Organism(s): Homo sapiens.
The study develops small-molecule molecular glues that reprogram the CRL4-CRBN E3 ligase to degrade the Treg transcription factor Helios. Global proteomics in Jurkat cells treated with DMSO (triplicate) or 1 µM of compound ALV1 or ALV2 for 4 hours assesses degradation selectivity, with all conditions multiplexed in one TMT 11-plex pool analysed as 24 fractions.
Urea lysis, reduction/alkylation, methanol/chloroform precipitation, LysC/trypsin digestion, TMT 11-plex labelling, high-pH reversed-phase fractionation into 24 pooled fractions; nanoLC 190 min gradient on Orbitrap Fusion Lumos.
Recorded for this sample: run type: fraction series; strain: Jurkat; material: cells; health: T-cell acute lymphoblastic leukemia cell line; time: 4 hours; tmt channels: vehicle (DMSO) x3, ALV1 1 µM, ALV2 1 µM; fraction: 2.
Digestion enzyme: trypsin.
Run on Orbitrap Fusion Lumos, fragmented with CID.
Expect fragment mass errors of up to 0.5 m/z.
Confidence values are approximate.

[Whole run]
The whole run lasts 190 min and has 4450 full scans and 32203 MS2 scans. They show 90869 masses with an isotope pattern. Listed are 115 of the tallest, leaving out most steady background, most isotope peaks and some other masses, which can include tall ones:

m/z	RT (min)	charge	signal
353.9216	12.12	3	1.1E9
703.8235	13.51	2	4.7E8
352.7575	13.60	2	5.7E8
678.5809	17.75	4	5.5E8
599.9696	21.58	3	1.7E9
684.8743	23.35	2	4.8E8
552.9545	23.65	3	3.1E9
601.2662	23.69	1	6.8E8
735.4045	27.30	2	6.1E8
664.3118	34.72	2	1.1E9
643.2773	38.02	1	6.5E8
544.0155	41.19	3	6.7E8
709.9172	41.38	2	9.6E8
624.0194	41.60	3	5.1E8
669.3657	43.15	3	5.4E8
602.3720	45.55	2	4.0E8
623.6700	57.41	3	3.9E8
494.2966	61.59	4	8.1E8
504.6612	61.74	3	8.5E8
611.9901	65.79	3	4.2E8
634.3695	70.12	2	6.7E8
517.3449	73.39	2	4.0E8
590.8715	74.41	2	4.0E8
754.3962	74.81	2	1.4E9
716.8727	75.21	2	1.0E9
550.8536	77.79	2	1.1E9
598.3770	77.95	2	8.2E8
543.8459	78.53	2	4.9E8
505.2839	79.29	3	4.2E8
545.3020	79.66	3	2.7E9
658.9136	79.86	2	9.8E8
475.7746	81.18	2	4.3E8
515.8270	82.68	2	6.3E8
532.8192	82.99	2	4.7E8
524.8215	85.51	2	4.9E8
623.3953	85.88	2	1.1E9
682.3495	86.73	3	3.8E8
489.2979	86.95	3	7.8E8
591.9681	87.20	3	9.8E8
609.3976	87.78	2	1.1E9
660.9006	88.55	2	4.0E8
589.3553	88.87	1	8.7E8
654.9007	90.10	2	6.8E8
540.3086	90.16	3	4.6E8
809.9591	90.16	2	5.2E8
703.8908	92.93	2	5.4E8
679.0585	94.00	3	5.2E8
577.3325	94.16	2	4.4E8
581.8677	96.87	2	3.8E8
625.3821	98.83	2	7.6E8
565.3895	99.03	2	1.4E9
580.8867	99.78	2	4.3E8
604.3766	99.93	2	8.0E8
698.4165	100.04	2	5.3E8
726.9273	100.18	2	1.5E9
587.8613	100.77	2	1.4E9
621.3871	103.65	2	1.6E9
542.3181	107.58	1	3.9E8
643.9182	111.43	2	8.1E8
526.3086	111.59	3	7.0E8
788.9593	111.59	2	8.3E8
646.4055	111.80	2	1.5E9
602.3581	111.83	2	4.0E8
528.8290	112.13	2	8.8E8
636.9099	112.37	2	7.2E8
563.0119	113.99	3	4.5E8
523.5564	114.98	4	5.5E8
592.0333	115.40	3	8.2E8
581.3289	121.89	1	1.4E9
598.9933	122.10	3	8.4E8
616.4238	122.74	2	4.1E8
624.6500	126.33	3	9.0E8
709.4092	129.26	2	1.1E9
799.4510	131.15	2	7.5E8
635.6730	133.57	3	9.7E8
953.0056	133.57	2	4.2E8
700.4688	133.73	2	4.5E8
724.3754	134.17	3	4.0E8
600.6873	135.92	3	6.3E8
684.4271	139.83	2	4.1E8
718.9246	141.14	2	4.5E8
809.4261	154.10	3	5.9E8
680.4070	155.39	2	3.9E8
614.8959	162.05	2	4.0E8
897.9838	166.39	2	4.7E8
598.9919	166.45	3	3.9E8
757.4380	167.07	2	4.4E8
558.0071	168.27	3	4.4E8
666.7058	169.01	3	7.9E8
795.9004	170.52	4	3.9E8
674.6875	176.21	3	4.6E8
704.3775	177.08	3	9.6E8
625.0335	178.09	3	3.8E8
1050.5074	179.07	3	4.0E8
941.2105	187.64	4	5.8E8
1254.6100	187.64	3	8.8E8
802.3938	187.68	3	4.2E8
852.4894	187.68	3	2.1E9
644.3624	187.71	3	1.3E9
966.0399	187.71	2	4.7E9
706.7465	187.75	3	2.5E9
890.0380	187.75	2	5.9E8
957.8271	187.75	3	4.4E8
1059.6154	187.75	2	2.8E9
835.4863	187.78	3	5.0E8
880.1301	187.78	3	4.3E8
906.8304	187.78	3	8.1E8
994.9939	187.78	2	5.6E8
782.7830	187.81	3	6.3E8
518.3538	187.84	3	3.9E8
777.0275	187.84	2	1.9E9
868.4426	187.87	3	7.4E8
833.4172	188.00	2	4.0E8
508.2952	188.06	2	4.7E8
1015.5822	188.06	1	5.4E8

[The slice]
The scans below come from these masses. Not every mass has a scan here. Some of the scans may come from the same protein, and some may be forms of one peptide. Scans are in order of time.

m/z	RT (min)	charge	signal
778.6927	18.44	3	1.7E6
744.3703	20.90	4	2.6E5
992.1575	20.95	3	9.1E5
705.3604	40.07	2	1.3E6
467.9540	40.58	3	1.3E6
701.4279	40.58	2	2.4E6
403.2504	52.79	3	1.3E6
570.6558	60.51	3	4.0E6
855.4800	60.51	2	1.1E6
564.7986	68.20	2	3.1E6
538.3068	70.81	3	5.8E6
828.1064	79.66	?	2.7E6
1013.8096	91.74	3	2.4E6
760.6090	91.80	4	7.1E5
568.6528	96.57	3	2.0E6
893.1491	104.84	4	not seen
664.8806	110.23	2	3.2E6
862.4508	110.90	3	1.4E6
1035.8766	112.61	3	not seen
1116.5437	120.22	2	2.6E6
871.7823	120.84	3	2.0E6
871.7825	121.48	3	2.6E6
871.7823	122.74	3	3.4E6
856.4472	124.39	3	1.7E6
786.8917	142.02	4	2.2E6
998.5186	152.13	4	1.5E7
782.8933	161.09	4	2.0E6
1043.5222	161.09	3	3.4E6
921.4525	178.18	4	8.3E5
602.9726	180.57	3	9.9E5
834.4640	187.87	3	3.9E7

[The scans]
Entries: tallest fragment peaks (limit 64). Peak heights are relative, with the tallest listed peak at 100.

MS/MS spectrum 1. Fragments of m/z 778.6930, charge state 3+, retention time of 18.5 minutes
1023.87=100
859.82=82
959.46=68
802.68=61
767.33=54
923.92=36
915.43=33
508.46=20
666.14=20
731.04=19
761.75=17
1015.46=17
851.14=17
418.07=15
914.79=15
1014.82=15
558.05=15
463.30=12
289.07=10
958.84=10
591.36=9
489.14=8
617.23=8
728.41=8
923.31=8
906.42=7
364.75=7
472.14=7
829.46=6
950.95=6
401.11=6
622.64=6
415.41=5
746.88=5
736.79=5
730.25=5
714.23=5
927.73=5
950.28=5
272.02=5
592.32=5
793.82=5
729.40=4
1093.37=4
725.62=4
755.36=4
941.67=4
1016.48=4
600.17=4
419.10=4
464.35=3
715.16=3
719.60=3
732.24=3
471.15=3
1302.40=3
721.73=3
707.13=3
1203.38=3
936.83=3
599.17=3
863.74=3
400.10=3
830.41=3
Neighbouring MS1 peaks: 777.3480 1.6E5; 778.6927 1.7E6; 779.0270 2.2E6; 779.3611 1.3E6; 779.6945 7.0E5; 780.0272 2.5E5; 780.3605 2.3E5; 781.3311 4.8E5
Proposed peptide: C(cam)QEAQNGSESEVWTHQSK(tmt) (99%)
Source protein: Protein SGT1 homolog (SUGT1, Q9Y2Z0)
Peak labels: y16^2 at 1023.87; y13^2 at 859.82; y15^2 at 959.46; y12^2 at 802.68; y14^2 at 923.92; y6^2 at 508.46; y9^2 at 666.14; y6 at 1015.46; b3 at 418.07; y7^2 at 558.05; y2 at 463.30; b2 at 289.07; y3 at 591.36; b4 at 489.14; b5 at 617.23; y4 at 728.41; y4^2 at 364.75; b4-NH3 at 472.14; y5 at 829.46; b3-NH3 at 401.11; y5^2 at 415.41; b6-NH3 at 714.23; b2-NH3 at 272.02; y3 isotope at 592.32; y4 isotope at 729.40; y6 isotope at 1016.48; b5-NH3 at 600.17; b3 isotope at 419.10; y2 isotope at 464.35; b4-H2O at 471.15; b11-NH3 at 1203.38; b5-H2O at 599.17; b3-H2O at 400.10; y5 isotope at 830.41

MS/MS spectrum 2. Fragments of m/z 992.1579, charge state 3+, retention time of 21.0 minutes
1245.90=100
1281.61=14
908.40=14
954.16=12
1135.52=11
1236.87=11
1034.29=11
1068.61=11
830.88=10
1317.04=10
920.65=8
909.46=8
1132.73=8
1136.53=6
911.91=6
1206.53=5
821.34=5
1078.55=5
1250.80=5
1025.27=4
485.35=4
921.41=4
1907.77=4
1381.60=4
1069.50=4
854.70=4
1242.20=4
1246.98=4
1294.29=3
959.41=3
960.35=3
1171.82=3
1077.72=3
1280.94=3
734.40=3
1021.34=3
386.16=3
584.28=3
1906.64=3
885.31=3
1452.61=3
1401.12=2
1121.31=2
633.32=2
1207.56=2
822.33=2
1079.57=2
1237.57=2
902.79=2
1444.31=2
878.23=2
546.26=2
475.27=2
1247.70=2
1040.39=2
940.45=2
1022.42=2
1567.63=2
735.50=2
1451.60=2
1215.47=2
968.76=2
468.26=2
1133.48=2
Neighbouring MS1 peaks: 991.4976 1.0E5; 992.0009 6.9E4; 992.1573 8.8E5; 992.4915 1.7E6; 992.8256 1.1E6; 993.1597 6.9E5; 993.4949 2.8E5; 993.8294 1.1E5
Proposed peptide: VNEAAPEK(tmt)PQDDSGTAGGISSTSASVNR (99%)
Source protein: E3 ubiquitin-protein ligase UBR4 (UBR4, Q5T4S7)
Peak labels: y23^2 at 1245.90; y24^2 at 1281.61; y9 at 908.40; y20^2 at 954.16; y12 at 1135.52; y23-H2O^2 at 1236.87; b19^2 at 1034.29; b8 or b20-H2O^2 at 1068.61; y23^3 at 830.88; y25^2 at 1317.04; b16^2 at 920.65; y9 isotope at 909.46; y21^2 at 1132.73; y12 isotope at 1136.53; y13 at 1206.53; y8 at 821.34; y11 at 1078.55; b24^2 at 1250.80; b5 at 485.35; y26^2 at 1381.60; b25^2 at 1294.29; b22^2 at 1171.82; b20^2 at 1077.72; y7 at 734.40; a4 at 386.16; b27^2 at 1401.12; b21^2 at 1121.31; y6 at 633.32; y13 isotope at 1207.56; y8 isotope at 822.33; y11 isotope at 1079.57; y5 at 546.26; y4 at 475.27; y7 isotope at 735.50; y16 at 1451.60

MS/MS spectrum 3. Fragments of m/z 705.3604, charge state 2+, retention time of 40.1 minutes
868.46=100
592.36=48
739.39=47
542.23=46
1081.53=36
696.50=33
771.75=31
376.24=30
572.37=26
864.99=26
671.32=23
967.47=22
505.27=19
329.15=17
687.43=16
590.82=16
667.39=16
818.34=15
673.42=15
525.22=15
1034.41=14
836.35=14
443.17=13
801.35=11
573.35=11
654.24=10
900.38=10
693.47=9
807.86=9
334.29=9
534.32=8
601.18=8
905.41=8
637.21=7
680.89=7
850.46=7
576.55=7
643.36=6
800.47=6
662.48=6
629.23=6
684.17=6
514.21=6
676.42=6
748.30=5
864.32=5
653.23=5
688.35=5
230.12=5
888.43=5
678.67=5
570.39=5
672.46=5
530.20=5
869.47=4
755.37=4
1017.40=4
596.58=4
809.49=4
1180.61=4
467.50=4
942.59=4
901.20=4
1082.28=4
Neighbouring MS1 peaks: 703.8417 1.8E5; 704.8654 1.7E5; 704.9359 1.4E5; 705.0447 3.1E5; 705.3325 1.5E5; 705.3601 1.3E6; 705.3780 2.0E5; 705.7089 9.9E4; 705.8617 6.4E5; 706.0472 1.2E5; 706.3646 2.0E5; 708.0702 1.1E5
Proposed peptide: NDVNVEFSEK(tmt) (99%)
Source protein: Protein SGT1 homolog (SUGT1, Q9Y2Z0)
Peak labels: y5 at 868.46; y3 at 592.36; y4 at 739.39; b5 at 542.23; y7 at 1081.53; precursor-H2O^2 at 696.50; y1 at 376.24; b6 at 671.32; y6 at 967.47; y2 at 505.27; b3 at 329.15; y8^2 at 590.82; b7 at 818.34; b5-NH3 at 525.22; b9 at 1034.41; b4 at 443.17; b7-NH3 at 801.35; b6-NH3 at 654.24; b8 at 905.41; y5-H2O at 850.46; a6 at 643.36; b7-H2O at 800.47; a5 at 514.21; b6-H2O at 653.23; b2 at 230.12; b8-NH3 at 888.43; b6 isotope at 672.46; y5 isotope at 869.47; b9-NH3 at 1017.40; y8 at 1180.61

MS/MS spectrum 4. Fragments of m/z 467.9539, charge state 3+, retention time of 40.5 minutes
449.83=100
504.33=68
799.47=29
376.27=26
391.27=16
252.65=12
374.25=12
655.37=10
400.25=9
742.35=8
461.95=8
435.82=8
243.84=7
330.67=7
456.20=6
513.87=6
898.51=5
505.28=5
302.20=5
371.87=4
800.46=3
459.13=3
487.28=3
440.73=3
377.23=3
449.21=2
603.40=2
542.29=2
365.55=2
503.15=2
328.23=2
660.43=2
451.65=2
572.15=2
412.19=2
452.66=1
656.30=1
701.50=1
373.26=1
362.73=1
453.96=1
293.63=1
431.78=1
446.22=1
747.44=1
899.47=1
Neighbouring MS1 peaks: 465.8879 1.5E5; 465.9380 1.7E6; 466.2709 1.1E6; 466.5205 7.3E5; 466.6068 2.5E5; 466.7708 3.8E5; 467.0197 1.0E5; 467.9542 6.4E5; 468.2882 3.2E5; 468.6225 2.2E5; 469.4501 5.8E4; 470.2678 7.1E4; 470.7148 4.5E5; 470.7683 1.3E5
Proposed peptide: (tmt)-PSGAISGVQK(tmt) (99%)
Source protein: Serine/threonine-protein kinase TBK1 (TBK1, Q9UHD2)
Peak labels: b8^2 at 449.83; y2 at 504.33; b7 at 799.47; y1 at 376.27; b7-H2O^2 at 391.27; y2^2 at 252.65; y5^2 at 374.25; b5 at 655.37; b7^2 at 400.25; b6 at 742.35; precursor-H2O^3 at 461.95; y4^2 at 330.67; b9^2 at 513.87; b8 at 898.51; y2 isotope at 505.28; y3^2 at 302.20; b6^2 at 371.87; b7 isotope at 800.46; y2-NH3 at 487.28; b8-H2O^2 at 440.73; y1 isotope at 377.23; y3 at 603.40; b4 at 542.29; b5 isotope at 656.30; y5 at 747.44; b8 isotope at 899.47

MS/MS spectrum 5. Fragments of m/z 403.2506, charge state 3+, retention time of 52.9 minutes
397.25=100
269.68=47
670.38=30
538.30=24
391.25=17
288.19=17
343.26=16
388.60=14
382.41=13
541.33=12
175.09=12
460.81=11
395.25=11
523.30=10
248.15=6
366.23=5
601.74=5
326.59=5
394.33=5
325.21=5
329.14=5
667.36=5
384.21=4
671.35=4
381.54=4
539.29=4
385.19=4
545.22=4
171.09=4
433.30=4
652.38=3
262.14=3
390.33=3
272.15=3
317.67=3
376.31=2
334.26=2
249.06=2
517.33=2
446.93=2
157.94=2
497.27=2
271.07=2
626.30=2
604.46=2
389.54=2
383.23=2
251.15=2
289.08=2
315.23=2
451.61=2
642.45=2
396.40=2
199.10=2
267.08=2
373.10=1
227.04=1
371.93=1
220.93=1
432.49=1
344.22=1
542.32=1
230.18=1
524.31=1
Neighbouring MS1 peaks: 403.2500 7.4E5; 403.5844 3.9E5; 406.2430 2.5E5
Proposed peptide: (tmt)-IPTEHLLR (99%)
Source protein: Leucine-zipper-like transcriptional regulator 1 (LZTR1, Q8N653)
Peak labels: precursor-H2O^3 at 397.25; y4^2 at 269.68; b4 at 670.38; y4 at 538.30; y2 at 288.19; b1 at 343.26; b3 at 541.33; y1 at 175.09; b6^2 at 460.81; b5-H2O^2 at 395.25; b3-H2O at 523.30; y5 at 667.36; y3-NH3 at 384.21; b4 isotope at 671.35; y4 isotope at 539.29; y7^2 at 433.30; b4-H2O at 652.38; y5^2 at 334.26; b7^2 at 517.33; b3 isotope at 542.32; b3-H2O isotope at 524.31

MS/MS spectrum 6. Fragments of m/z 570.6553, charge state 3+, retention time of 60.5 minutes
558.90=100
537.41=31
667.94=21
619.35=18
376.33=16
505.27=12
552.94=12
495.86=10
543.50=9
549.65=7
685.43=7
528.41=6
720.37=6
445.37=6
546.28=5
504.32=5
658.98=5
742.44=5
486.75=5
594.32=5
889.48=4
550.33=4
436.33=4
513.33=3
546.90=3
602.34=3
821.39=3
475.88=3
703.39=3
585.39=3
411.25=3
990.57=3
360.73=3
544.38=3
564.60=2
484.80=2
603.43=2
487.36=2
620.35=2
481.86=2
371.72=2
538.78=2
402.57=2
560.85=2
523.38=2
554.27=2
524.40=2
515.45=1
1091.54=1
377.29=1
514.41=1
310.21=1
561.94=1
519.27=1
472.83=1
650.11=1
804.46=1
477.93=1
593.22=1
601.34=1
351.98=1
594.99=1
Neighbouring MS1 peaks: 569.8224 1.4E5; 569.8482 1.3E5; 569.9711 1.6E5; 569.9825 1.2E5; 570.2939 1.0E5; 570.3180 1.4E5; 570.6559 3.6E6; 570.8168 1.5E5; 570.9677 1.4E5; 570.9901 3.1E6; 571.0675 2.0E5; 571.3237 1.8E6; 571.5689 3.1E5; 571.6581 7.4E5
Proposed peptide: (tmt)-ALGTLGM(ox)TTNEK(tmt) (99%)
Source protein: E3 ubiquitin-protein ligase UBR4 (UBR4, Q5T4S7)
Peak labels: b9-H2O^2 at 537.41; b11^2 at 667.94; y3 at 619.35; y1 at 376.33; y2 at 505.27; b8^2 at 495.86; b5 at 685.43; y4 at 720.37; b7^2 at 445.37; b9^2 at 546.28; y7-H2O^2 at 504.32; b11-H2O^2 at 658.98; b6 at 742.44; b8-H2O^2 at 486.75; b10-H2O^2 at 594.32; b7 at 889.48; b7-H2O^2 at 436.33; y7^2 at 513.33; y3-NH3 at 602.34; y5 at 821.39; y4-NH3 at 703.39; y5^2 at 411.25; b8 at 990.57; y4^2 at 360.73; y6^2 at 484.80; y3 isotope at 620.35; b9 at 1091.54; y1 isotope at 377.29

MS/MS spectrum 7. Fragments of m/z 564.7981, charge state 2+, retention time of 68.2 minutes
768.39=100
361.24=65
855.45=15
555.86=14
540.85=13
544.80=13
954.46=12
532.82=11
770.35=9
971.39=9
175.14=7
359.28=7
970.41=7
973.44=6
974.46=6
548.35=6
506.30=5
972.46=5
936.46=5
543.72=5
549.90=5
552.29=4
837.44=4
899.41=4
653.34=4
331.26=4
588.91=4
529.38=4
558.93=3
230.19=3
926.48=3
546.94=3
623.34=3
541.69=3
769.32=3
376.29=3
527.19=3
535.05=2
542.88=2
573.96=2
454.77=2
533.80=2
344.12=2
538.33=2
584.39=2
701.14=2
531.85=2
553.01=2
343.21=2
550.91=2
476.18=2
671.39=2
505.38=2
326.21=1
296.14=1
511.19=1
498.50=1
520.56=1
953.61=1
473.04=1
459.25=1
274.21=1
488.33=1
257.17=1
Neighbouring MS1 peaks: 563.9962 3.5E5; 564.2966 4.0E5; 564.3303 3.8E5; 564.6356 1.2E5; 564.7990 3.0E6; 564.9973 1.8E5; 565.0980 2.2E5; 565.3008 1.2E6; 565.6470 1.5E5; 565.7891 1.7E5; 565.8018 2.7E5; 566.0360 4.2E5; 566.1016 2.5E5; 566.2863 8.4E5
Proposed peptide: (tmt)-EFFDSVR (99%)
Source protein: Isoform 4 of Leucine-rich repeat flightless-interacting protein 1 (LRRFIP1, Q32MZ4-4)
Peak labels: b4 at 768.39; y3 at 361.24; b5 at 855.45; precursor-H2O^2 at 555.86; b6 at 954.46; y6 at 770.35; y1 at 175.14; b1 at 359.28; b2 at 506.30; b6-H2O at 936.46; b5-H2O at 837.44; b3 at 653.34; a1 at 331.26; a6 at 926.48; y5 at 623.34; b4 isotope at 769.32; y2 at 274.21

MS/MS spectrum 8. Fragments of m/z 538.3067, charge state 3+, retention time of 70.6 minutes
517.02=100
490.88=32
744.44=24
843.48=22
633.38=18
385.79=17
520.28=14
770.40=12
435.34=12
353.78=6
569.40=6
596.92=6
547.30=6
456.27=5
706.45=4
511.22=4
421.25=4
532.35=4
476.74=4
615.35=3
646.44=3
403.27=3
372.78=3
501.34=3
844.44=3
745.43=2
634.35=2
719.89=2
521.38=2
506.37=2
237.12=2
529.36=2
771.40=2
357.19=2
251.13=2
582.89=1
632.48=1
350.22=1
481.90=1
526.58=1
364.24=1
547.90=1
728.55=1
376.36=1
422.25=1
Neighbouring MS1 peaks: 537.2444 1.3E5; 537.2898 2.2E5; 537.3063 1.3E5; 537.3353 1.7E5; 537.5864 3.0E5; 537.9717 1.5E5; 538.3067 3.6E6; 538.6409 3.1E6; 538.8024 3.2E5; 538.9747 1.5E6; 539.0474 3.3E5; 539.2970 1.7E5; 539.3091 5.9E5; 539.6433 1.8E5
Proposed peptide: (tmt)-SALNEVHLVVM(ox)R (99%)
Source protein: E3 ubiquitin-protein ligase UBR4 (UBR4, Q5T4S7)
Peak labels: b7^2 at 490.88; b5 at 744.44; b6 at 843.48; y5 at 633.38; y6^2 at 385.79; y4 at 520.28; y6 at 770.40; y7^2 at 435.34; b9^2 at 596.92; b8^2 at 547.30; y3 at 421.25; b10^2 at 646.44; b3 at 501.34; b6 isotope at 844.44; b5 isotope at 745.43; y5 isotope at 634.35; b11^2 at 719.89; y4 isotope at 521.38; y6 isotope at 771.40; y3 isotope at 422.25

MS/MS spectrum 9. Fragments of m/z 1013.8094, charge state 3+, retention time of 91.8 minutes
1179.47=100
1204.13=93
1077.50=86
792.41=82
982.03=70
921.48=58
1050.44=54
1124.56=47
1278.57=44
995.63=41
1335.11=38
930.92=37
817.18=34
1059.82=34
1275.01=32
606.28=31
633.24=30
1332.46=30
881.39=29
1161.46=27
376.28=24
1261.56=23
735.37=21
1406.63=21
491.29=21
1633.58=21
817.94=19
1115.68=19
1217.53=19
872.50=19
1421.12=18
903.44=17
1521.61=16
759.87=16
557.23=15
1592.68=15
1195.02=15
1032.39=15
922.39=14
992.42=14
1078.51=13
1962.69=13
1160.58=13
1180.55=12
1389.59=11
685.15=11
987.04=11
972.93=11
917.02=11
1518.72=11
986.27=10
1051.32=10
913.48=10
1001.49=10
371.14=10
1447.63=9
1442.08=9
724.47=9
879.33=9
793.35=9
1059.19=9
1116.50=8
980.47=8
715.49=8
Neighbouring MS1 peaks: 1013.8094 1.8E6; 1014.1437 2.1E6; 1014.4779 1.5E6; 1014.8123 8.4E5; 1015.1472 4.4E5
Proposed peptide: PTGDFDSK(tmt)PSWADQVEEEGEDDK(tmt) (99%)
Source protein: Eukaryotic translation initiation factor 3 subunit G (EIF3G, O75821)
Peak labels: y8 at 1179.47; y17^2 at 1204.13; b8 at 1077.50; y5 at 792.41; y15^2 at 982.03; y6 at 921.48; y7 at 1050.44; b18^2 at 1124.56; y9 at 1278.57; b16^2 at 995.63; y19^2 at 1335.11; b15^2 at 930.92; b13^2 at 817.18; b17^2 at 1059.82; b21^2 at 1275.01; y3 at 606.28; b6 at 633.24; b22^2 at 1332.46; y8-H2O at 1161.46; y1 at 376.28; b10 or y18^2 at 1261.56; y4 at 735.37; y10 at 1406.63; y2 at 491.29; b18-H2O^2 at 1115.68; b20^2 at 1217.53; b14-H2O^2 at 872.50; y21^2 at 1421.12; y6-H2O at 903.44; y11 at 1521.61; b12^2 at 759.87; y12 at 1592.68; y17-H2O^2 at 1195.02; y7-H2O at 1032.39; y6 isotope at 922.39; b8 isotope at 1078.51; y16^2 at 1160.58; y8 isotope at 1180.55; y10-NH3 at 1389.59; y15-H2O^2 at 972.93; b12 at 1518.72; y7 isotope at 1051.32; b4 at 371.14; b11 at 1447.63; b11^2 at 724.47; y5 isotope at 793.35; b11-H2O^2 at 715.49

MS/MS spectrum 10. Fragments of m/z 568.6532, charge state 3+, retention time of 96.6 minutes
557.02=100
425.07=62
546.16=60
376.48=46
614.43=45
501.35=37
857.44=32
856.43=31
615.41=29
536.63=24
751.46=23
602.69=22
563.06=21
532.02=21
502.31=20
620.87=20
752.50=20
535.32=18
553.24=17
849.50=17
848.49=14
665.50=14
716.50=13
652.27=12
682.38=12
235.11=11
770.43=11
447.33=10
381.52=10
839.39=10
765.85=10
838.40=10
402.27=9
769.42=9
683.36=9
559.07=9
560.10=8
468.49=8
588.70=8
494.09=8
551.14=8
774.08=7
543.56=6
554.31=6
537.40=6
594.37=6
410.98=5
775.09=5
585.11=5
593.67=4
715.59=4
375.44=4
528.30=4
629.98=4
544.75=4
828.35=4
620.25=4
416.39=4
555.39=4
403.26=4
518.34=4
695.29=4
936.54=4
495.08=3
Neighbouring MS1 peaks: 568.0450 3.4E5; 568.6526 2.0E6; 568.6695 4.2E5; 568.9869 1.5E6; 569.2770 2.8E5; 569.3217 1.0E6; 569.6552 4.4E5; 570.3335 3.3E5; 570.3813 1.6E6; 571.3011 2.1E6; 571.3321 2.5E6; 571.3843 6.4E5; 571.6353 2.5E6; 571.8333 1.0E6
Proposed peptide: (tmt)-TGFFSSPHLVQVR (99%)
Source protein: Folylpolyglutamate synthase, mitochondrial (FPGS, Q05932)
Peak labels: y7^2 at 425.07; b8^2 at 546.16; y6^2 at 376.48; y5 at 614.43; y4 at 501.35; b6 at 856.43; y6 at 751.46; b3 at 535.32; y7 at 848.49; b4 at 682.38; b6-H2O at 838.40; y3 at 402.27; b5 at 769.42; y8^2 or b7-H2O^2 at 468.49

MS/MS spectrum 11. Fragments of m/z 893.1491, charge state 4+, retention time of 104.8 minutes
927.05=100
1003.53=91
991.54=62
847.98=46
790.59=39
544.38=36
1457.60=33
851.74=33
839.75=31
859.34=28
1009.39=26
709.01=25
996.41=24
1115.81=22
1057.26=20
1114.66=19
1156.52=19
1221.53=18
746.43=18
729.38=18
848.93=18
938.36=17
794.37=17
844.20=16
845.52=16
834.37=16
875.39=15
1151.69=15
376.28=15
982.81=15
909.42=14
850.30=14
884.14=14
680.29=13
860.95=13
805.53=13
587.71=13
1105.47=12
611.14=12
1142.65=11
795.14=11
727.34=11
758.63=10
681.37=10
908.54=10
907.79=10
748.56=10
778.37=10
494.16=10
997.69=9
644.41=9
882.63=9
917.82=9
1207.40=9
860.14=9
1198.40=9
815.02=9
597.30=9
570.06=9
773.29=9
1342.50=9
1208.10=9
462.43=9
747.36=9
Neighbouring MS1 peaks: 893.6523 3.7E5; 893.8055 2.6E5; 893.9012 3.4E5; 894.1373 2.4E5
Proposed peptide: (tmt)-TYWNDSC(cam)GEDMEASDYELEDETRPAK(tmt) (99%)
Source protein: Wee1-like protein kinase (WEE1, P30291)
Peak labels: y14^2 at 927.05; y15^2 at 991.54; y12^2 at 847.98; y11^2 at 790.59; y3 at 544.38; b10 at 1457.60; y10^2 at 709.01; y16^2 at 1057.26; y17^2 at 1114.66; b7 at 1156.52; b14^2 at 938.36; b4 at 794.37; y1 at 376.28; b5 at 909.42; b3 at 680.29; b2 at 494.16; y9^2 at 644.41; b9 at 1342.50

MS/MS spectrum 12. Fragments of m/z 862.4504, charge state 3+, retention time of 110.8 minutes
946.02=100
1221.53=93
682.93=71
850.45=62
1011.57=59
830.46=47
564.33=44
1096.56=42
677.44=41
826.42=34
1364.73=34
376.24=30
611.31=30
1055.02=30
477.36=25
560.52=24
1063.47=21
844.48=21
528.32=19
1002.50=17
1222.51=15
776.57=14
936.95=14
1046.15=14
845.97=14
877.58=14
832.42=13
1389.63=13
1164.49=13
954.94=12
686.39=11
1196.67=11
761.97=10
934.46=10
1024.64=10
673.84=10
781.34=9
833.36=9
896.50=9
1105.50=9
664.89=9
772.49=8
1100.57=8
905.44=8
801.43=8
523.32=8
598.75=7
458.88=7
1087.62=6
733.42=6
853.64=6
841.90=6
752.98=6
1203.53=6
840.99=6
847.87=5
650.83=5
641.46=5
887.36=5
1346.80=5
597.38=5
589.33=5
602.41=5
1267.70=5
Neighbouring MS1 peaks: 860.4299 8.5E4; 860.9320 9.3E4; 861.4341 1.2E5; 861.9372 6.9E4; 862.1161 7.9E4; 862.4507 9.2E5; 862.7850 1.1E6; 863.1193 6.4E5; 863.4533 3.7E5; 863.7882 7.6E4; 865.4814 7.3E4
Proposed peptide: (tmt)-AASADSTTEGTPADGFTVLSTK(tmt) (99%)
Source protein: Core histone macro-H2A.1 (MACROH2A1, O75367)
Peak labels: b18-H2O^2 at 946.02; b11 at 1221.53; y11^2 at 682.93; b19^2 at 1011.57; y3 at 564.33; b21-H2O^2 at 1096.56; y4 at 677.44; y14^2 at 826.42; y11 at 1364.73; y1 at 376.24; b11^2 at 611.31; b20^2 at 1055.02; y2 at 477.36; b9 at 1063.47; b19-H2O^2 at 1002.50; b11 isotope at 1222.51; y5 at 776.57; b20-H2O^2 at 1046.15; b16-H2O^2 at 845.97; y6 at 877.58; b13 at 1389.63; b18^2 at 954.94; b13-H2O^2 at 686.39; y9 at 1196.67; y13^2 at 761.97; b8 at 934.46; y7 at 1024.64; y11-H2O^2 at 673.84; b15^2 at 781.34; b17-H2O^2 at 896.50; b21^2 at 1105.50; b15-H2O^2 at 772.49; b17^2 at 905.44; y9^2 at 598.75; y12^2 at 733.42; b11-H2O at 1203.53; b12-H2O^2 at 650.83; y11-H2O at 1346.80; b11-H2O^2 at 602.41; y10 at 1267.70

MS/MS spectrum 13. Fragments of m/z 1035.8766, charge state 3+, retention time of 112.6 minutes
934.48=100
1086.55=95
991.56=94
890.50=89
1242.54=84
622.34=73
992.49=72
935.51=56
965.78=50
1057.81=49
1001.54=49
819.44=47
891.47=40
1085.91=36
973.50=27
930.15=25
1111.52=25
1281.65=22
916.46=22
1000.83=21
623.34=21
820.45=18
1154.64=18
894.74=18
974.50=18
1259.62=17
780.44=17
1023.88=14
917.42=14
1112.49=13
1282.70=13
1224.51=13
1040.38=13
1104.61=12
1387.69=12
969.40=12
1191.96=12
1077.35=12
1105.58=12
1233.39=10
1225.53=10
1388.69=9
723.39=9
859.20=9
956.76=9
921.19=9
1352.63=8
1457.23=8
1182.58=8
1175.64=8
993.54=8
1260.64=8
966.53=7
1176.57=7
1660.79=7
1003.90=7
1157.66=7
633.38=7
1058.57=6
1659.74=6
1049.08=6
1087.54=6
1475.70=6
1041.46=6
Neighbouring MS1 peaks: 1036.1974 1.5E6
Proposed peptide: (tmt)-AGFQSVAPSGGAGASGGAGAAAALGPGGTPGPPVR via the M+1 peak (90%)
Source protein: SWI/SNF-related matrix-associated actin-dependent regulator of chromatin subfamily D member 1 (SMARCD1, Q96GM5)
Peak labels: y10 at 934.48; y11 at 991.56; b7 at 890.50; b29^2 or b12-NH3 at 1242.54; y6 at 622.34; y11 isotope at 992.49; y10 isotope at 935.51; b22^2 at 965.78; b24^2 at 1057.81; b6 at 819.44; b7 isotope at 891.47; b25^2 at 1085.91; y11-H2O at 973.50; b21^2 at 930.15; b30-H2O^2 at 1281.65; y10-H2O at 916.46; y6 isotope at 623.34; b20^2 or y22^2 at 894.74; b12 at 1259.62; y8 at 780.44; y10-H2O isotope at 917.42; y12 at 1104.61; b14 at 1387.69; b28^2 at 1191.96; y7 at 723.39; b19^2 or y21^2 at 859.20; b21-H2O^2 at 921.19; b28-H2O^2 at 1182.58; y13 at 1175.64; b12 isotope at 1260.64; y13 isotope at 1176.57; b18 isotope at 1660.79; y13-H2O at 1157.66; b4 at 633.38; b18 at 1659.74

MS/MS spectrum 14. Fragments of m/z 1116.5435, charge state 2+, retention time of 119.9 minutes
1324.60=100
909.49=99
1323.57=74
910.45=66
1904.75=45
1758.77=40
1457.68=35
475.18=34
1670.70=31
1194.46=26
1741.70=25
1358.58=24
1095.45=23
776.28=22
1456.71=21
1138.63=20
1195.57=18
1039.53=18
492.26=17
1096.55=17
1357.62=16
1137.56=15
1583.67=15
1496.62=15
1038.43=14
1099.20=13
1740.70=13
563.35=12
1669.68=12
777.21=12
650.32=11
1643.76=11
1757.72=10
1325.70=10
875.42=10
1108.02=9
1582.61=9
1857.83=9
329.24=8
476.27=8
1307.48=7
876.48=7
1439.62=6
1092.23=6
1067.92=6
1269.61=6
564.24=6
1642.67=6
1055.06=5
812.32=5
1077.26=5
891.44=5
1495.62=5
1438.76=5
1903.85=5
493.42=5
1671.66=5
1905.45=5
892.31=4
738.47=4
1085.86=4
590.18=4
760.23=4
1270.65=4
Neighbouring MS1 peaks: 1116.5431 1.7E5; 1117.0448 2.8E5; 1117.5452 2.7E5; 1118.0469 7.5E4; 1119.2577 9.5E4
Proposed peptide: (tmt)-VYASSGDGEVYVWDVNSR (99%)
Source protein: U3 small nucleolar RNA-associated protein 18 homolog (UTP18, Q9Y5J1)
Peak labels: b7 at 909.49; y11 at 1323.57; b7 isotope at 910.45; y4 at 475.18; b10 at 1194.46; b9 at 1095.45; y6 at 776.28; b12 at 1456.71; b10 isotope at 1195.57; b2 at 492.26; b9 isotope at 1096.55; b11 at 1357.62; y9 at 1137.56; y8 at 1038.43; y16 at 1740.70; b3 at 563.35; y15 at 1669.68; y6 isotope at 777.21; b4 at 650.32; b14 at 1757.72; y7 at 875.42; y14 at 1582.61; b1 at 329.24; y4 isotope at 476.27; b12-NH3 at 1439.62; b3 isotope at 564.24; b13 at 1642.67; b7-H2O at 891.44; y13 at 1495.62; y17 at 1903.85; b2 isotope at 493.42; y5 at 590.18

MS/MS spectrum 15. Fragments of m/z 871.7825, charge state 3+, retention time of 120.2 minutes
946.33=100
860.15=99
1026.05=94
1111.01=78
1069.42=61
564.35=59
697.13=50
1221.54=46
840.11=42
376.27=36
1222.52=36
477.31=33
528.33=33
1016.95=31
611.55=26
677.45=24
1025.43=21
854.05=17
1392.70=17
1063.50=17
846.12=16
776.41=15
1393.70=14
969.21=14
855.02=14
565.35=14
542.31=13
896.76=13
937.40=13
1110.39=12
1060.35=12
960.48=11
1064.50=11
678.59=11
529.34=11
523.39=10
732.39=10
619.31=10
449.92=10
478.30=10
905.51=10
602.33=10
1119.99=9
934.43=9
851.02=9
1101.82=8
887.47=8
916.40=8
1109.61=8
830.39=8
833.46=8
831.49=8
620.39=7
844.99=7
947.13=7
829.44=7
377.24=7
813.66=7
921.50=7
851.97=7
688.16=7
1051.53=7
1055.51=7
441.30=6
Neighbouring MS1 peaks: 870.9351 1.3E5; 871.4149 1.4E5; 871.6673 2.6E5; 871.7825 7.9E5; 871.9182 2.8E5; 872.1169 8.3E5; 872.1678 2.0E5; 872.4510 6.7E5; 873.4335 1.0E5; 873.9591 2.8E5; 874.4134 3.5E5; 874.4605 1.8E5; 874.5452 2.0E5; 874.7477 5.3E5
Compared with scan 12, this peptide measures about 28.00 Da heavier. Recurring here: scan 12's b8, b9, b11, b11^2, y1, y2, y3 and y4. Moved by the same mass, divided by the ion's charge: that scan's b18^2 to 969.21, b19^2 to 1025.43, b20^2 to 1069.42, b21^2 to 1119.99, y6 to 905.51.
Proposed peptide: (tmt)-AASADSTTEGTPADGFT(fo)VLSTK(tmt) (90%)
Source protein: Core histone macro-H2A.1 (MACROH2A1, O75367)
Peak labels: b20^2 at 1069.42; y3 at 564.35; y11^2 at 697.13; b11 at 1221.54; y1 at 376.27; b11 isotope at 1222.52; y2 at 477.31; b11^2 at 611.55; y4 at 677.45; b19^2 at 1025.43; y11 at 1392.70; b9 at 1063.50; b16-H2O^2 at 846.12; y5 or y13^2 at 776.41; y11 isotope at 1393.70; b18^2 at 969.21; y3 isotope at 565.35; b9 isotope at 1064.50; y4 isotope at 678.59; b6 at 732.39; y2 isotope at 478.30; y6 at 905.51; b11-H2O^2 at 602.33; b21^2 at 1119.99; b8 at 934.43; y6-H2O at 887.47; b8-H2O at 916.40; y8 at 1109.61; b7 at 833.46; y1 isotope at 377.24; b3-H2O at 441.30

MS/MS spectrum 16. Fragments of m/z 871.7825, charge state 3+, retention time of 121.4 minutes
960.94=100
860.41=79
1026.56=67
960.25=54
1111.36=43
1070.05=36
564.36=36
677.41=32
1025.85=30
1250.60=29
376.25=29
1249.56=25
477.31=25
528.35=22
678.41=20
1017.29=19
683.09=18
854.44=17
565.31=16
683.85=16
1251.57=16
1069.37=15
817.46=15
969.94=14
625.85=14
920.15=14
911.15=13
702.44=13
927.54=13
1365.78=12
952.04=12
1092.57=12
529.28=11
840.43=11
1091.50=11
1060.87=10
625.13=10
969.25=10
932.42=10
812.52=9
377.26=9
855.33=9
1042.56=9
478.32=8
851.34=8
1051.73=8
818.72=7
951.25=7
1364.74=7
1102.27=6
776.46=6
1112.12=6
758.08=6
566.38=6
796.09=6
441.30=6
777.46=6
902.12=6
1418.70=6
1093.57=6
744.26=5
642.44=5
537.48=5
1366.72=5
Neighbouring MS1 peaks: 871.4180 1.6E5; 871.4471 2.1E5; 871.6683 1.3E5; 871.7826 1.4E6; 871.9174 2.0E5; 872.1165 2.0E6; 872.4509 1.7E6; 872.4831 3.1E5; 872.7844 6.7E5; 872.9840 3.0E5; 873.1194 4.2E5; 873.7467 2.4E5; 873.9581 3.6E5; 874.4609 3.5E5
Proposed peptide: (tmt)-AASADS(fo)TTEGTPADGFTVLSTK(tmt) (20%) or (tmt)-AAS(fo)ADSTTEGTPADGFTVLSTK(tmt) (5%) or something else (75%)
These differ only in where the modification sits.
Source protein: Core histone macro-H2A.1 (MACROH2A1, O75367), if the peptide is right
Peak labels (best match): b18-H2O^2 at 960.25; y3 at 564.36; y4 at 677.41; b19^2 at 1025.85; y10-NH3 at 1250.60; y1 at 376.25; b11 at 1249.56; y2 at 477.31; y11^2 at 683.09; y3 isotope at 565.31; y10-NH3 isotope at 1251.57; y14-H2O^2 at 817.46; y16^2 at 927.54; b9 at 1091.50; b11^2 at 625.13; b18^2 at 969.25; y1 isotope at 377.26; y18^2 at 1042.56; y2 isotope at 478.32; y11 at 1364.74; y5 at 776.46; b14-H2O^2 at 758.08; b3-H2O at 441.30

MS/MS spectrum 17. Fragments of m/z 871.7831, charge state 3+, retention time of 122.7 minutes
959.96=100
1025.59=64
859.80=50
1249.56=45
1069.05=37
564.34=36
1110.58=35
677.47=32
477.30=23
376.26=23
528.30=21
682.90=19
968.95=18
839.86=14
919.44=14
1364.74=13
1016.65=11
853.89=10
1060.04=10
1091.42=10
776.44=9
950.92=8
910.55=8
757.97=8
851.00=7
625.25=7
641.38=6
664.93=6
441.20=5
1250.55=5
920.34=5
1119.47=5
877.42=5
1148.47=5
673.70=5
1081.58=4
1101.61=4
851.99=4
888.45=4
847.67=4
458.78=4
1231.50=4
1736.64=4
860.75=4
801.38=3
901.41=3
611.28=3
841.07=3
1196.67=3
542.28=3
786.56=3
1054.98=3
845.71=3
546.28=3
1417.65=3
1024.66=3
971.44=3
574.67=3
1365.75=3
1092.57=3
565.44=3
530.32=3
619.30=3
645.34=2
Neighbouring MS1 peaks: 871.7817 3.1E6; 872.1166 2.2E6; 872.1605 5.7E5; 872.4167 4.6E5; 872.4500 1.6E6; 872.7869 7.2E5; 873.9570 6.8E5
Proposed peptide: (tmt)-AASADS(fo)TTEGTPADGFTVLSTK(tmt) (50%) or (tmt)-AASADST(fo)TEGTPADGFTVLSTK(tmt) (20%) or (tmt)-AASADSTT(fo)EGTPADGFTVLSTK(tmt) (20%)
These differ only in where the modification sits.
Source protein: Core histone macro-H2A.1 (MACROH2A1, O75367)
Peak labels (best match): b18-H2O^2 at 959.96; b19^2 at 1025.59; b16-H2O^2 at 859.80; b11 at 1249.56; b20^2 at 1069.05; y3 at 564.34; b21-H2O^2 at 1110.58; y4 at 677.47; y2 at 477.30; y1 at 376.26; y11^2 at 682.90; b18^2 at 968.95; b17^2 at 919.44; y11 at 1364.74; b19-H2O^2 at 1016.65; b20-H2O^2 at 1060.04; b9 at 1091.42; y5 at 776.44; b17-H2O^2 at 910.55; b14-H2O^2 at 757.97; b11^2 at 625.25; b12-H2O^2 at 664.93; b3-H2O at 441.20; b11 isotope at 1250.55; b21^2 at 1119.47; b10 at 1148.47; y8 at 1081.58; b11-H2O at 1231.50; b16 at 1736.64; y9 at 1196.67; b13 at 1417.65; y7 at 1024.66; y11 isotope at 1365.75; b9 isotope at 1092.57; y3 isotope at 565.44; b4 at 530.32; b5 at 645.34

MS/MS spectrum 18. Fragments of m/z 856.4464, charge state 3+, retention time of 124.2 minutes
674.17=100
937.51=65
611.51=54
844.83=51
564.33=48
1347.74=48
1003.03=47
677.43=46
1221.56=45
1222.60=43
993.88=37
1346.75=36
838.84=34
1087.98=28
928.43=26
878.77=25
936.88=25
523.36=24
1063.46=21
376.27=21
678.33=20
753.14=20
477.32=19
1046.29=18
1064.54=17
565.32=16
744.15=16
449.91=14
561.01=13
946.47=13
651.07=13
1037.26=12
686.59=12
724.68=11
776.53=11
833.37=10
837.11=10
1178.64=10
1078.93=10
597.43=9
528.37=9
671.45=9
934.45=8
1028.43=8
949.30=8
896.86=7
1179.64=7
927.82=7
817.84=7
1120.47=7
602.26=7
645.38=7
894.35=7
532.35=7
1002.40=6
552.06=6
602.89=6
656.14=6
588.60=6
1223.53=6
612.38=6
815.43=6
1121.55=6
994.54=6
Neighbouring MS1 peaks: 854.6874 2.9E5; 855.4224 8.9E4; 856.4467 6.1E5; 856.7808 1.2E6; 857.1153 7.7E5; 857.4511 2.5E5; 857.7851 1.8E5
Relative to scan 12, the neutral mass is about 18.01 Da lighter. Shared peaks include scan 12's b9, b11, b11^2, y1, y2, y3, y4 and y5. Moved by the same mass, divided by the ion's charge: scan 12's b17^2 to 896.86, b19^2 to 1002.40, y9 to 1178.64, y11 to 1346.75, y11^2 to 674.17.
Proposed peptide: (tmt)-AASADSTTEGTPAD(-h2o)GFTVLSTK(tmt) (65%) or (tmt)-AASADSTTEGTPADGFT(-h2o)VLSTK(tmt) (20%) or something else (15%)
These differ only in where the modification sits.
Source protein: Core histone macro-H2A.1 (MACROH2A1, O75367), if the peptide is right
Peak labels (best match): y11^2 at 674.17; b11^2 at 611.51; y3 at 564.33; y4 at 677.43; b11 at 1221.56; b11 isotope at 1222.60; y11 at 1346.75; b18-H2O^2 at 936.88; b9 at 1063.46; y1 at 376.27; y4 isotope at 678.33; y13^2 at 753.14; y2 at 477.32; b20^2 or y19-H2O^2 at 1046.29; b9 isotope at 1064.54; y3 isotope at 565.32; b14^2 or y13-H2O^2 at 744.15; b10^2 at 561.01; b12-H2O^2 at 651.07; b20-H2O^2 at 1037.26; b13-H2O^2 at 686.59; y12^2 at 724.68; y5 at 776.53; b7 at 833.37; b16-H2O^2 at 837.11; y9 at 1178.64; b8 at 934.45; b17^2 at 896.86; y9 isotope at 1179.64; b10 at 1120.47; b11-H2O^2 at 602.26; b5 at 645.38; b19^2 at 1002.40; b7-H2O at 815.43; b10 isotope at 1121.55

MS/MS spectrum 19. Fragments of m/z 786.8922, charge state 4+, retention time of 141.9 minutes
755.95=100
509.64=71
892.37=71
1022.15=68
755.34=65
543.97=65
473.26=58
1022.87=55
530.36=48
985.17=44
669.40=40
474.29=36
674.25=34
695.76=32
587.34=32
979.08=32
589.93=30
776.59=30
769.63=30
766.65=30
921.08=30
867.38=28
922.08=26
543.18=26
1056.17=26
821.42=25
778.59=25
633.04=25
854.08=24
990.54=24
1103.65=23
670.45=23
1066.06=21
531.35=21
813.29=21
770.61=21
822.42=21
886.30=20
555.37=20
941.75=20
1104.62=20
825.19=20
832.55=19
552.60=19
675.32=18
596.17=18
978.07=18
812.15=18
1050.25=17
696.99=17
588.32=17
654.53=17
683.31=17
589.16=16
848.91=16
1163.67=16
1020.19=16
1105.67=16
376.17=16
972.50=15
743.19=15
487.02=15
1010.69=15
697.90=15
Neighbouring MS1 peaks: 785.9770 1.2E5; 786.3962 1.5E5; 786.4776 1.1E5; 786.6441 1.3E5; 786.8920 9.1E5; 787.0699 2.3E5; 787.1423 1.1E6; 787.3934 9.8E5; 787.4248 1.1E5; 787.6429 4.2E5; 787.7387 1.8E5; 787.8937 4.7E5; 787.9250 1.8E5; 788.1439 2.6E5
Proposed peptide: (tmt)-VNLIYGTISDGC(cam)TEQSC(cam)PVM(ox)SGGPK(tmt) (99%)
Source protein: MOB kinase activator 3A (MOB3A, Q96BX8)
Peak labels: y14^2 at 892.37; y2 at 473.26; y3 at 530.36; b4 at 669.40; y5 at 674.25; y4 at 587.34; y6 at 821.42; b7 at 990.54; b8 at 1103.65; b4 isotope at 670.45; y3 isotope at 531.35; b8 isotope at 1104.62; b5 at 832.55; y5 isotope at 675.32; y16^2 at 978.07; y1 at 376.17; b7-H2O at 972.50

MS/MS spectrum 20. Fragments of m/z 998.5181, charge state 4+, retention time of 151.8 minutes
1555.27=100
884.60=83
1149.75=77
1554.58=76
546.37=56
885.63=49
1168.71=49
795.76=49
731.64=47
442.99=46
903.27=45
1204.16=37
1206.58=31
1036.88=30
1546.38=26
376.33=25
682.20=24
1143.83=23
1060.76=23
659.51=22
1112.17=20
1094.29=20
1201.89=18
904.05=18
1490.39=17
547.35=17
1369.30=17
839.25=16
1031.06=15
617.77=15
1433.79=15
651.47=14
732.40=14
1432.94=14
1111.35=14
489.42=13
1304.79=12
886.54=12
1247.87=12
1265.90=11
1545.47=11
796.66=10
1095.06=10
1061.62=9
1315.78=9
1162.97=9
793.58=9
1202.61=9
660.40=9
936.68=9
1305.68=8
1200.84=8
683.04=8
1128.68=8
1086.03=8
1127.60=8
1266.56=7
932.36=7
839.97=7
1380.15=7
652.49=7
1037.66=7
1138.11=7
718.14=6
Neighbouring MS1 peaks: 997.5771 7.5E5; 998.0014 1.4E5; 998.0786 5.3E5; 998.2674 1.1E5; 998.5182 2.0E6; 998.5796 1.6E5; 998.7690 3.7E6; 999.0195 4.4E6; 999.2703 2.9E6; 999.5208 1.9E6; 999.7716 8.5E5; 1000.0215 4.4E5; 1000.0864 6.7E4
Proposed peptide: K(tmt)PPVPLDWAEVQSQGEETNASDQQNEPQLGLK(tmt) (80%) or (tmt)-KPPVPLDWAEVQSQGEETNASDQQNEPQLGLK(tmt) (20%)
These differ only in where the modification sits.
Source protein: SUMO-activating enzyme subunit 2 (UBA2, Q9UBT2)
Peak labels (best match): y6 at 884.60; b26^2 at 1554.58; y3 at 546.37; y6 isotope at 885.63; b12^2 at 795.76; b11^2 at 731.64; y6^2 at 442.99; b14^2 at 903.27; y1 at 376.33; b10^2 at 682.20; b17^2 at 1060.76; y4 at 659.51; y18^2 at 1094.29; y20^2 at 1201.89; y3 isotope at 547.35; b13^2 at 839.25; b9^2 at 617.77; a11 at 1433.79; b4 at 651.47; b24^2 at 1432.94; b18^2 at 1111.35; y2 at 489.42; b22^2 at 1304.79; y21^2 at 1265.90; b26-H2O^2 at 1545.47; y12^2 at 793.58; y4 isotope at 660.40; y15^2 at 936.68; y8 at 1127.60; y23^2 at 1380.15; b4 isotope at 652.49

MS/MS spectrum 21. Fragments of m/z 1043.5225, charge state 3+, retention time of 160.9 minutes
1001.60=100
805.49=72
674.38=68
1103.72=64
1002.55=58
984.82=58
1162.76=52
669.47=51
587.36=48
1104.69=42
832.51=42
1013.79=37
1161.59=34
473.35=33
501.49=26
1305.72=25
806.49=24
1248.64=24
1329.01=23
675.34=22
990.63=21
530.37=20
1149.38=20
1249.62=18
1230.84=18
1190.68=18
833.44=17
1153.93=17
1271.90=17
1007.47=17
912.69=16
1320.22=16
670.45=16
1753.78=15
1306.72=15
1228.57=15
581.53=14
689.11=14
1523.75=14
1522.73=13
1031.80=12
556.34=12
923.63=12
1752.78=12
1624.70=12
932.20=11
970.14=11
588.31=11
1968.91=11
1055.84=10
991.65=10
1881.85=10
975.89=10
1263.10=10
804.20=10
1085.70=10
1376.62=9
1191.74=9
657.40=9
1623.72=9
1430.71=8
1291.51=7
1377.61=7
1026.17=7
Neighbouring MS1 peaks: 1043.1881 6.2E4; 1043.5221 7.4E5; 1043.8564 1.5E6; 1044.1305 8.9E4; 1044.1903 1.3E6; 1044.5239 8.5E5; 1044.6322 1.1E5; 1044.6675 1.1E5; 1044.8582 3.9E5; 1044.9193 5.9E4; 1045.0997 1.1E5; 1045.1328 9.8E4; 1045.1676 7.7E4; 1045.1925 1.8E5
Relative to scan 19, this peptide measures about 15.99 Da lighter. Shared peaks include that scan's b4, b5, b7, b8, y2, y3, y4 and y5. Shifted by that mass, divided by the ion's charge: that scan's y6 to 805.49, y16^2 to 970.14.
Proposed peptide: (tmt)-VNLIYGTISDGC(cam)TEQSC(cam)PVMSGGPK(tmt) (99%)
Source protein: MOB kinase activator 3A (MOB3A, Q96BX8)
Peak labels: y8 at 1001.60; y6 at 805.49; y5 at 674.38; b8 at 1103.72; y8 isotope at 1002.55; b16^2 at 984.82; b19^2 at 1162.76; b4 at 669.47; y4 at 587.36; b8 isotope at 1104.69; b5 at 832.51; y17^2 at 1013.79; y9 at 1161.59; y2 at 473.35; y8^2 at 501.49; b10 at 1305.72; y6 isotope at 806.49; y10 at 1248.64; b23^2 at 1329.01; y5 isotope at 675.34; b7 at 990.63; y3 at 530.37; y20^2 at 1149.38; y10 isotope at 1249.62; y21^2 at 1230.84; b9 at 1190.68; b5 isotope at 833.44; b21^2 at 1271.90; y15^2 at 912.69; b4 isotope at 670.45; b14 isotope at 1753.78; b10 isotope at 1306.72; b20^2 at 1228.57; y9^2 at 581.53; y11^2 at 689.11; b12 isotope at 1523.75; b12 at 1522.73; b3 at 556.34; b14 at 1752.78; b15-H2O^2 at 932.20; y16^2 at 970.14; y4 isotope at 588.31; b7 isotope at 991.65; y13^2 at 804.20; b8-H2O at 1085.70; y11 at 1376.62; b9 isotope at 1191.74; y5-NH3 at 657.40; b13 at 1623.72; y11 isotope at 1377.61

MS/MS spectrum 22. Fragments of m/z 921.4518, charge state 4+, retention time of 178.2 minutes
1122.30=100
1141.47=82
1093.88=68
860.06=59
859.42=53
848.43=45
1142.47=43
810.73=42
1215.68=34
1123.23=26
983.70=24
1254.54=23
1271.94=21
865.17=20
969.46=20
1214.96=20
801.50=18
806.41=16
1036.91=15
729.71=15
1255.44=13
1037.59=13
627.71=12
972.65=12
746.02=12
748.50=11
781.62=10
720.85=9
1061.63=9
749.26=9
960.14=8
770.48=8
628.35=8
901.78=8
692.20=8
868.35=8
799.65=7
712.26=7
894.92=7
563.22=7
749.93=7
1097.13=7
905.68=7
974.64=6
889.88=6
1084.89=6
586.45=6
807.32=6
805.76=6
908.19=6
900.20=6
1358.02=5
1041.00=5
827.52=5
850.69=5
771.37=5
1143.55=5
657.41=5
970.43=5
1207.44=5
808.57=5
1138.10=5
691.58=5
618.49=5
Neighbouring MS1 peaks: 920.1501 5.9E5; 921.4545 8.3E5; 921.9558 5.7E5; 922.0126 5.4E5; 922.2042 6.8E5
Proposed peptide: (tmt)-GSLVALGFSDGQEARPEEIGWLN(deam)GYNETTGER (90%) or (tmt)-GSLVALGFSDGQEARPEEIGWLNGYN(deam)ETTGER (5%)
These differ only in where the modification sits.
Source protein: Phosphatidylinositol 3-kinase regulatory subunit alpha (PIK3R1, P27986)
Peak labels (best match): b20^2 at 1122.30; y10 at 1141.47; b19^2 at 1093.88; b15^2 at 859.42; y10 isotope at 1142.47; y17^2 at 983.70; y11 at 1254.54; b22^2 at 1271.94; y8 at 969.46; b21^2 at 1214.96; y7 at 806.41; b18^2 at 1036.91; y11 isotope at 1255.44; y11^2 at 627.71; b17^2 at 972.65; b13^2 at 746.02; b14^2 at 781.62; y12^2 at 720.85; b9 or y18^2 at 1061.63; b6 at 770.48; y6 at 692.20; y5 at 563.22; y19^2 at 1097.13; b8 at 974.64; b4 at 586.45; y7 isotope at 807.32; b16^2 at 908.19; b7 at 827.52; b6 isotope at 771.37; b5 at 657.41; y8 isotope at 970.43

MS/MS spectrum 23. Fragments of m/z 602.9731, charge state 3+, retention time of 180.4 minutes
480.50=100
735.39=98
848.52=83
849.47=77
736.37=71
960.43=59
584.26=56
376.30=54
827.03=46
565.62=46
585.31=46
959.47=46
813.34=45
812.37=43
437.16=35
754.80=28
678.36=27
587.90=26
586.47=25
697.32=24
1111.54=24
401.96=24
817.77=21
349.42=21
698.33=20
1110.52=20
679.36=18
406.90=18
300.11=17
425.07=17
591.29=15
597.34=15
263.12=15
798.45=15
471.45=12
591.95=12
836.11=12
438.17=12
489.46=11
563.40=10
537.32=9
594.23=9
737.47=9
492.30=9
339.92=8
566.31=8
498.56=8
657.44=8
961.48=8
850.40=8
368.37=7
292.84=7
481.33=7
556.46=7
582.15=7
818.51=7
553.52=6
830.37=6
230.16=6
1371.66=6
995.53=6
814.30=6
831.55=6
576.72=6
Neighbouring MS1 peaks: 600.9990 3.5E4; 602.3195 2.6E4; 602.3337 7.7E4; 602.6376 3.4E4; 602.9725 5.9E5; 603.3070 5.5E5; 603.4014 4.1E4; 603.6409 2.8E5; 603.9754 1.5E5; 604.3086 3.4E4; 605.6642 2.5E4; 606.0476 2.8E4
Proposed peptide: (tmt)-VYADGIFDLFHSGH (99%)
Source protein: Choline-phosphate cytidylyltransferase A (PCYT1A, P49585) (or a close relative)
Peak labels: y8^2 at 480.50; b5 at 735.39; b6 at 848.52; y5 at 584.26; y10^2 at 565.62; y8 at 959.47; y7 at 812.37; y4 at 437.16; b11^2 at 754.80; b4 at 678.36; y6 at 697.32; y10-H2O at 1111.54; y6^2 at 349.42; b8 at 1110.52; y7^2 at 406.90; y3 at 300.11; precursor-H2O^3 at 597.34; y8-H2O^2 at 471.45; y4 isotope at 438.17; b7-H2O^2 at 489.46; b3 at 563.40; b2 at 492.30; b4^2 at 339.92; y5-H2O at 566.31; b7^2 at 498.56; b5^2 at 368.37; y5^2 at 292.84; b6-H2O at 830.37; b7 at 995.53

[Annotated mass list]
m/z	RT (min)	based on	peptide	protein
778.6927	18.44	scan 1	C(cam)QEAQNGSESEVWTHQSK(tmt)	SUGT1
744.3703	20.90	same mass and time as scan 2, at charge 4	VNEAAPEK(tmt)PQDDSGTAGGISSTSASVNR	UBR4
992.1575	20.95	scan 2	VNEAAPEK(tmt)PQDDSGTAGGISSTSASVNR	UBR4
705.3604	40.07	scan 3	NDVNVEFSEK(tmt)	SUGT1
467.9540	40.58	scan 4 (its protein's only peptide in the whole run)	(tmt)-PSGAISGVQK(tmt)	TBK1 (rests on one peptide)
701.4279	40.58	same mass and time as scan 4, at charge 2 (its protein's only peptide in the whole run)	(tmt)-PSGAISGVQK(tmt)	TBK1 (rests on one peptide)
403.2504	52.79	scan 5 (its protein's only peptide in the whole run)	(tmt)-IPTEHLLR	LZTR1 (rests on one peptide)
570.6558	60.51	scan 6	(tmt)-ALGTLGM(ox)TTNEK(tmt)	UBR4
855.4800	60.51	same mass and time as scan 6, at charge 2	(tmt)-ALGTLGM(ox)TTNEK(tmt)	UBR4
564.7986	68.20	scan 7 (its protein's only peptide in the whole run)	(tmt)-EFFDSVR	LRRFIP1 (rests on one peptide)
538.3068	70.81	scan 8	(tmt)-SALNEVHLVVM(ox)R	UBR4
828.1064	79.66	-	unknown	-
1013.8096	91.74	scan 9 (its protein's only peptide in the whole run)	PTGDFDSK(tmt)PSWADQVEEEGEDDK(tmt)	EIF3G (rests on one peptide)
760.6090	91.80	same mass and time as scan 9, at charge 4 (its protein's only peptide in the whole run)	PTGDFDSK(tmt)PSWADQVEEEGEDDK(tmt)	EIF3G (rests on one peptide)
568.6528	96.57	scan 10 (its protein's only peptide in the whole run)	(tmt)-TGFFSSPHLVQVR	FPGS (rests on one peptide)
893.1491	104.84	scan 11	(tmt)-TYWNDSC(cam)GEDMEASDYELEDETRPAK(tmt)	WEE1
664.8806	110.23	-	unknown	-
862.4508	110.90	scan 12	(tmt)-AASADSTTEGTPADGFTVLSTK(tmt)	MACROH2A1
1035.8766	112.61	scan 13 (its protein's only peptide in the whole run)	(tmt)-AGFQSVAPSGGAGASGGAGAAAALGPGGTPGPPVR via the M+1 peak	SMARCD1 (rests on one peptide)
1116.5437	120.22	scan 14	(tmt)-VYASSGDGEVYVWDVNSR	UTP18
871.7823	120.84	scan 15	(tmt)-AASADSTTEGTPADGFT(fo)VLSTK(tmt)	MACROH2A1
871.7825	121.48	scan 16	(tmt)-AASADS(fo)TTEGTPADGFTVLSTK(tmt) (only a guess)	MACROH2A1, if the peptide is right
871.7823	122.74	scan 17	(tmt)-AASADS(fo)TTEGTPADGFTVLSTK(tmt) (site uncertain)	MACROH2A1
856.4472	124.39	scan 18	(tmt)-AASADSTTEGTPAD(-h2o)GFTVLSTK(tmt) (uncertain)	MACROH2A1, if the peptide is right
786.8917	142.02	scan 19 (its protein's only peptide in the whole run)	(tmt)-VNLIYGTISDGC(cam)TEQSC(cam)PVM(ox)SGGPK(tmt)	MOB3A (rests on one peptide)
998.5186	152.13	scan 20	K(tmt)PPVPLDWAEVQSQGEETNASDQQNEPQLGLK(tmt) (site uncertain)	UBA2
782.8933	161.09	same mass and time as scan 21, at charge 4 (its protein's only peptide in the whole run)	(tmt)-VNLIYGTISDGC(cam)TEQSC(cam)PVMSGGPK(tmt)	MOB3A (rests on one peptide)
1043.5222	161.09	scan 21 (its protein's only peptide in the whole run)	(tmt)-VNLIYGTISDGC(cam)TEQSC(cam)PVMSGGPK(tmt)	MOB3A (rests on one peptide)
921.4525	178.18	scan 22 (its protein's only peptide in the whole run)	(tmt)-GSLVALGFSDGQEARPEEIGWLN(deam)GYNETTGER (site uncertain)	PIK3R1 (rests on one peptide)
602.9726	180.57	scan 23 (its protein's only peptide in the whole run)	(tmt)-VYADGIFDLFHSGH	PCYT1A (or a close relative) (rests on one peptide)
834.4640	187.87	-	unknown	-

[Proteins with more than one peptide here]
- Scans 1 and 3: 2 peptides of Protein SGT1 homolog (SUGT1, Q9Y2Z0). These scans cover residues 154-171 and 195-204 of its 365 residues.
- Scans 2, 6 and 8: 3 peptides of E3 ubiquitin-protein ligase UBR4 (UBR4, Q5T4S7). These scans cover residues 3046-3057, 3767-3794 and 4803-4814 of its 5183 residues.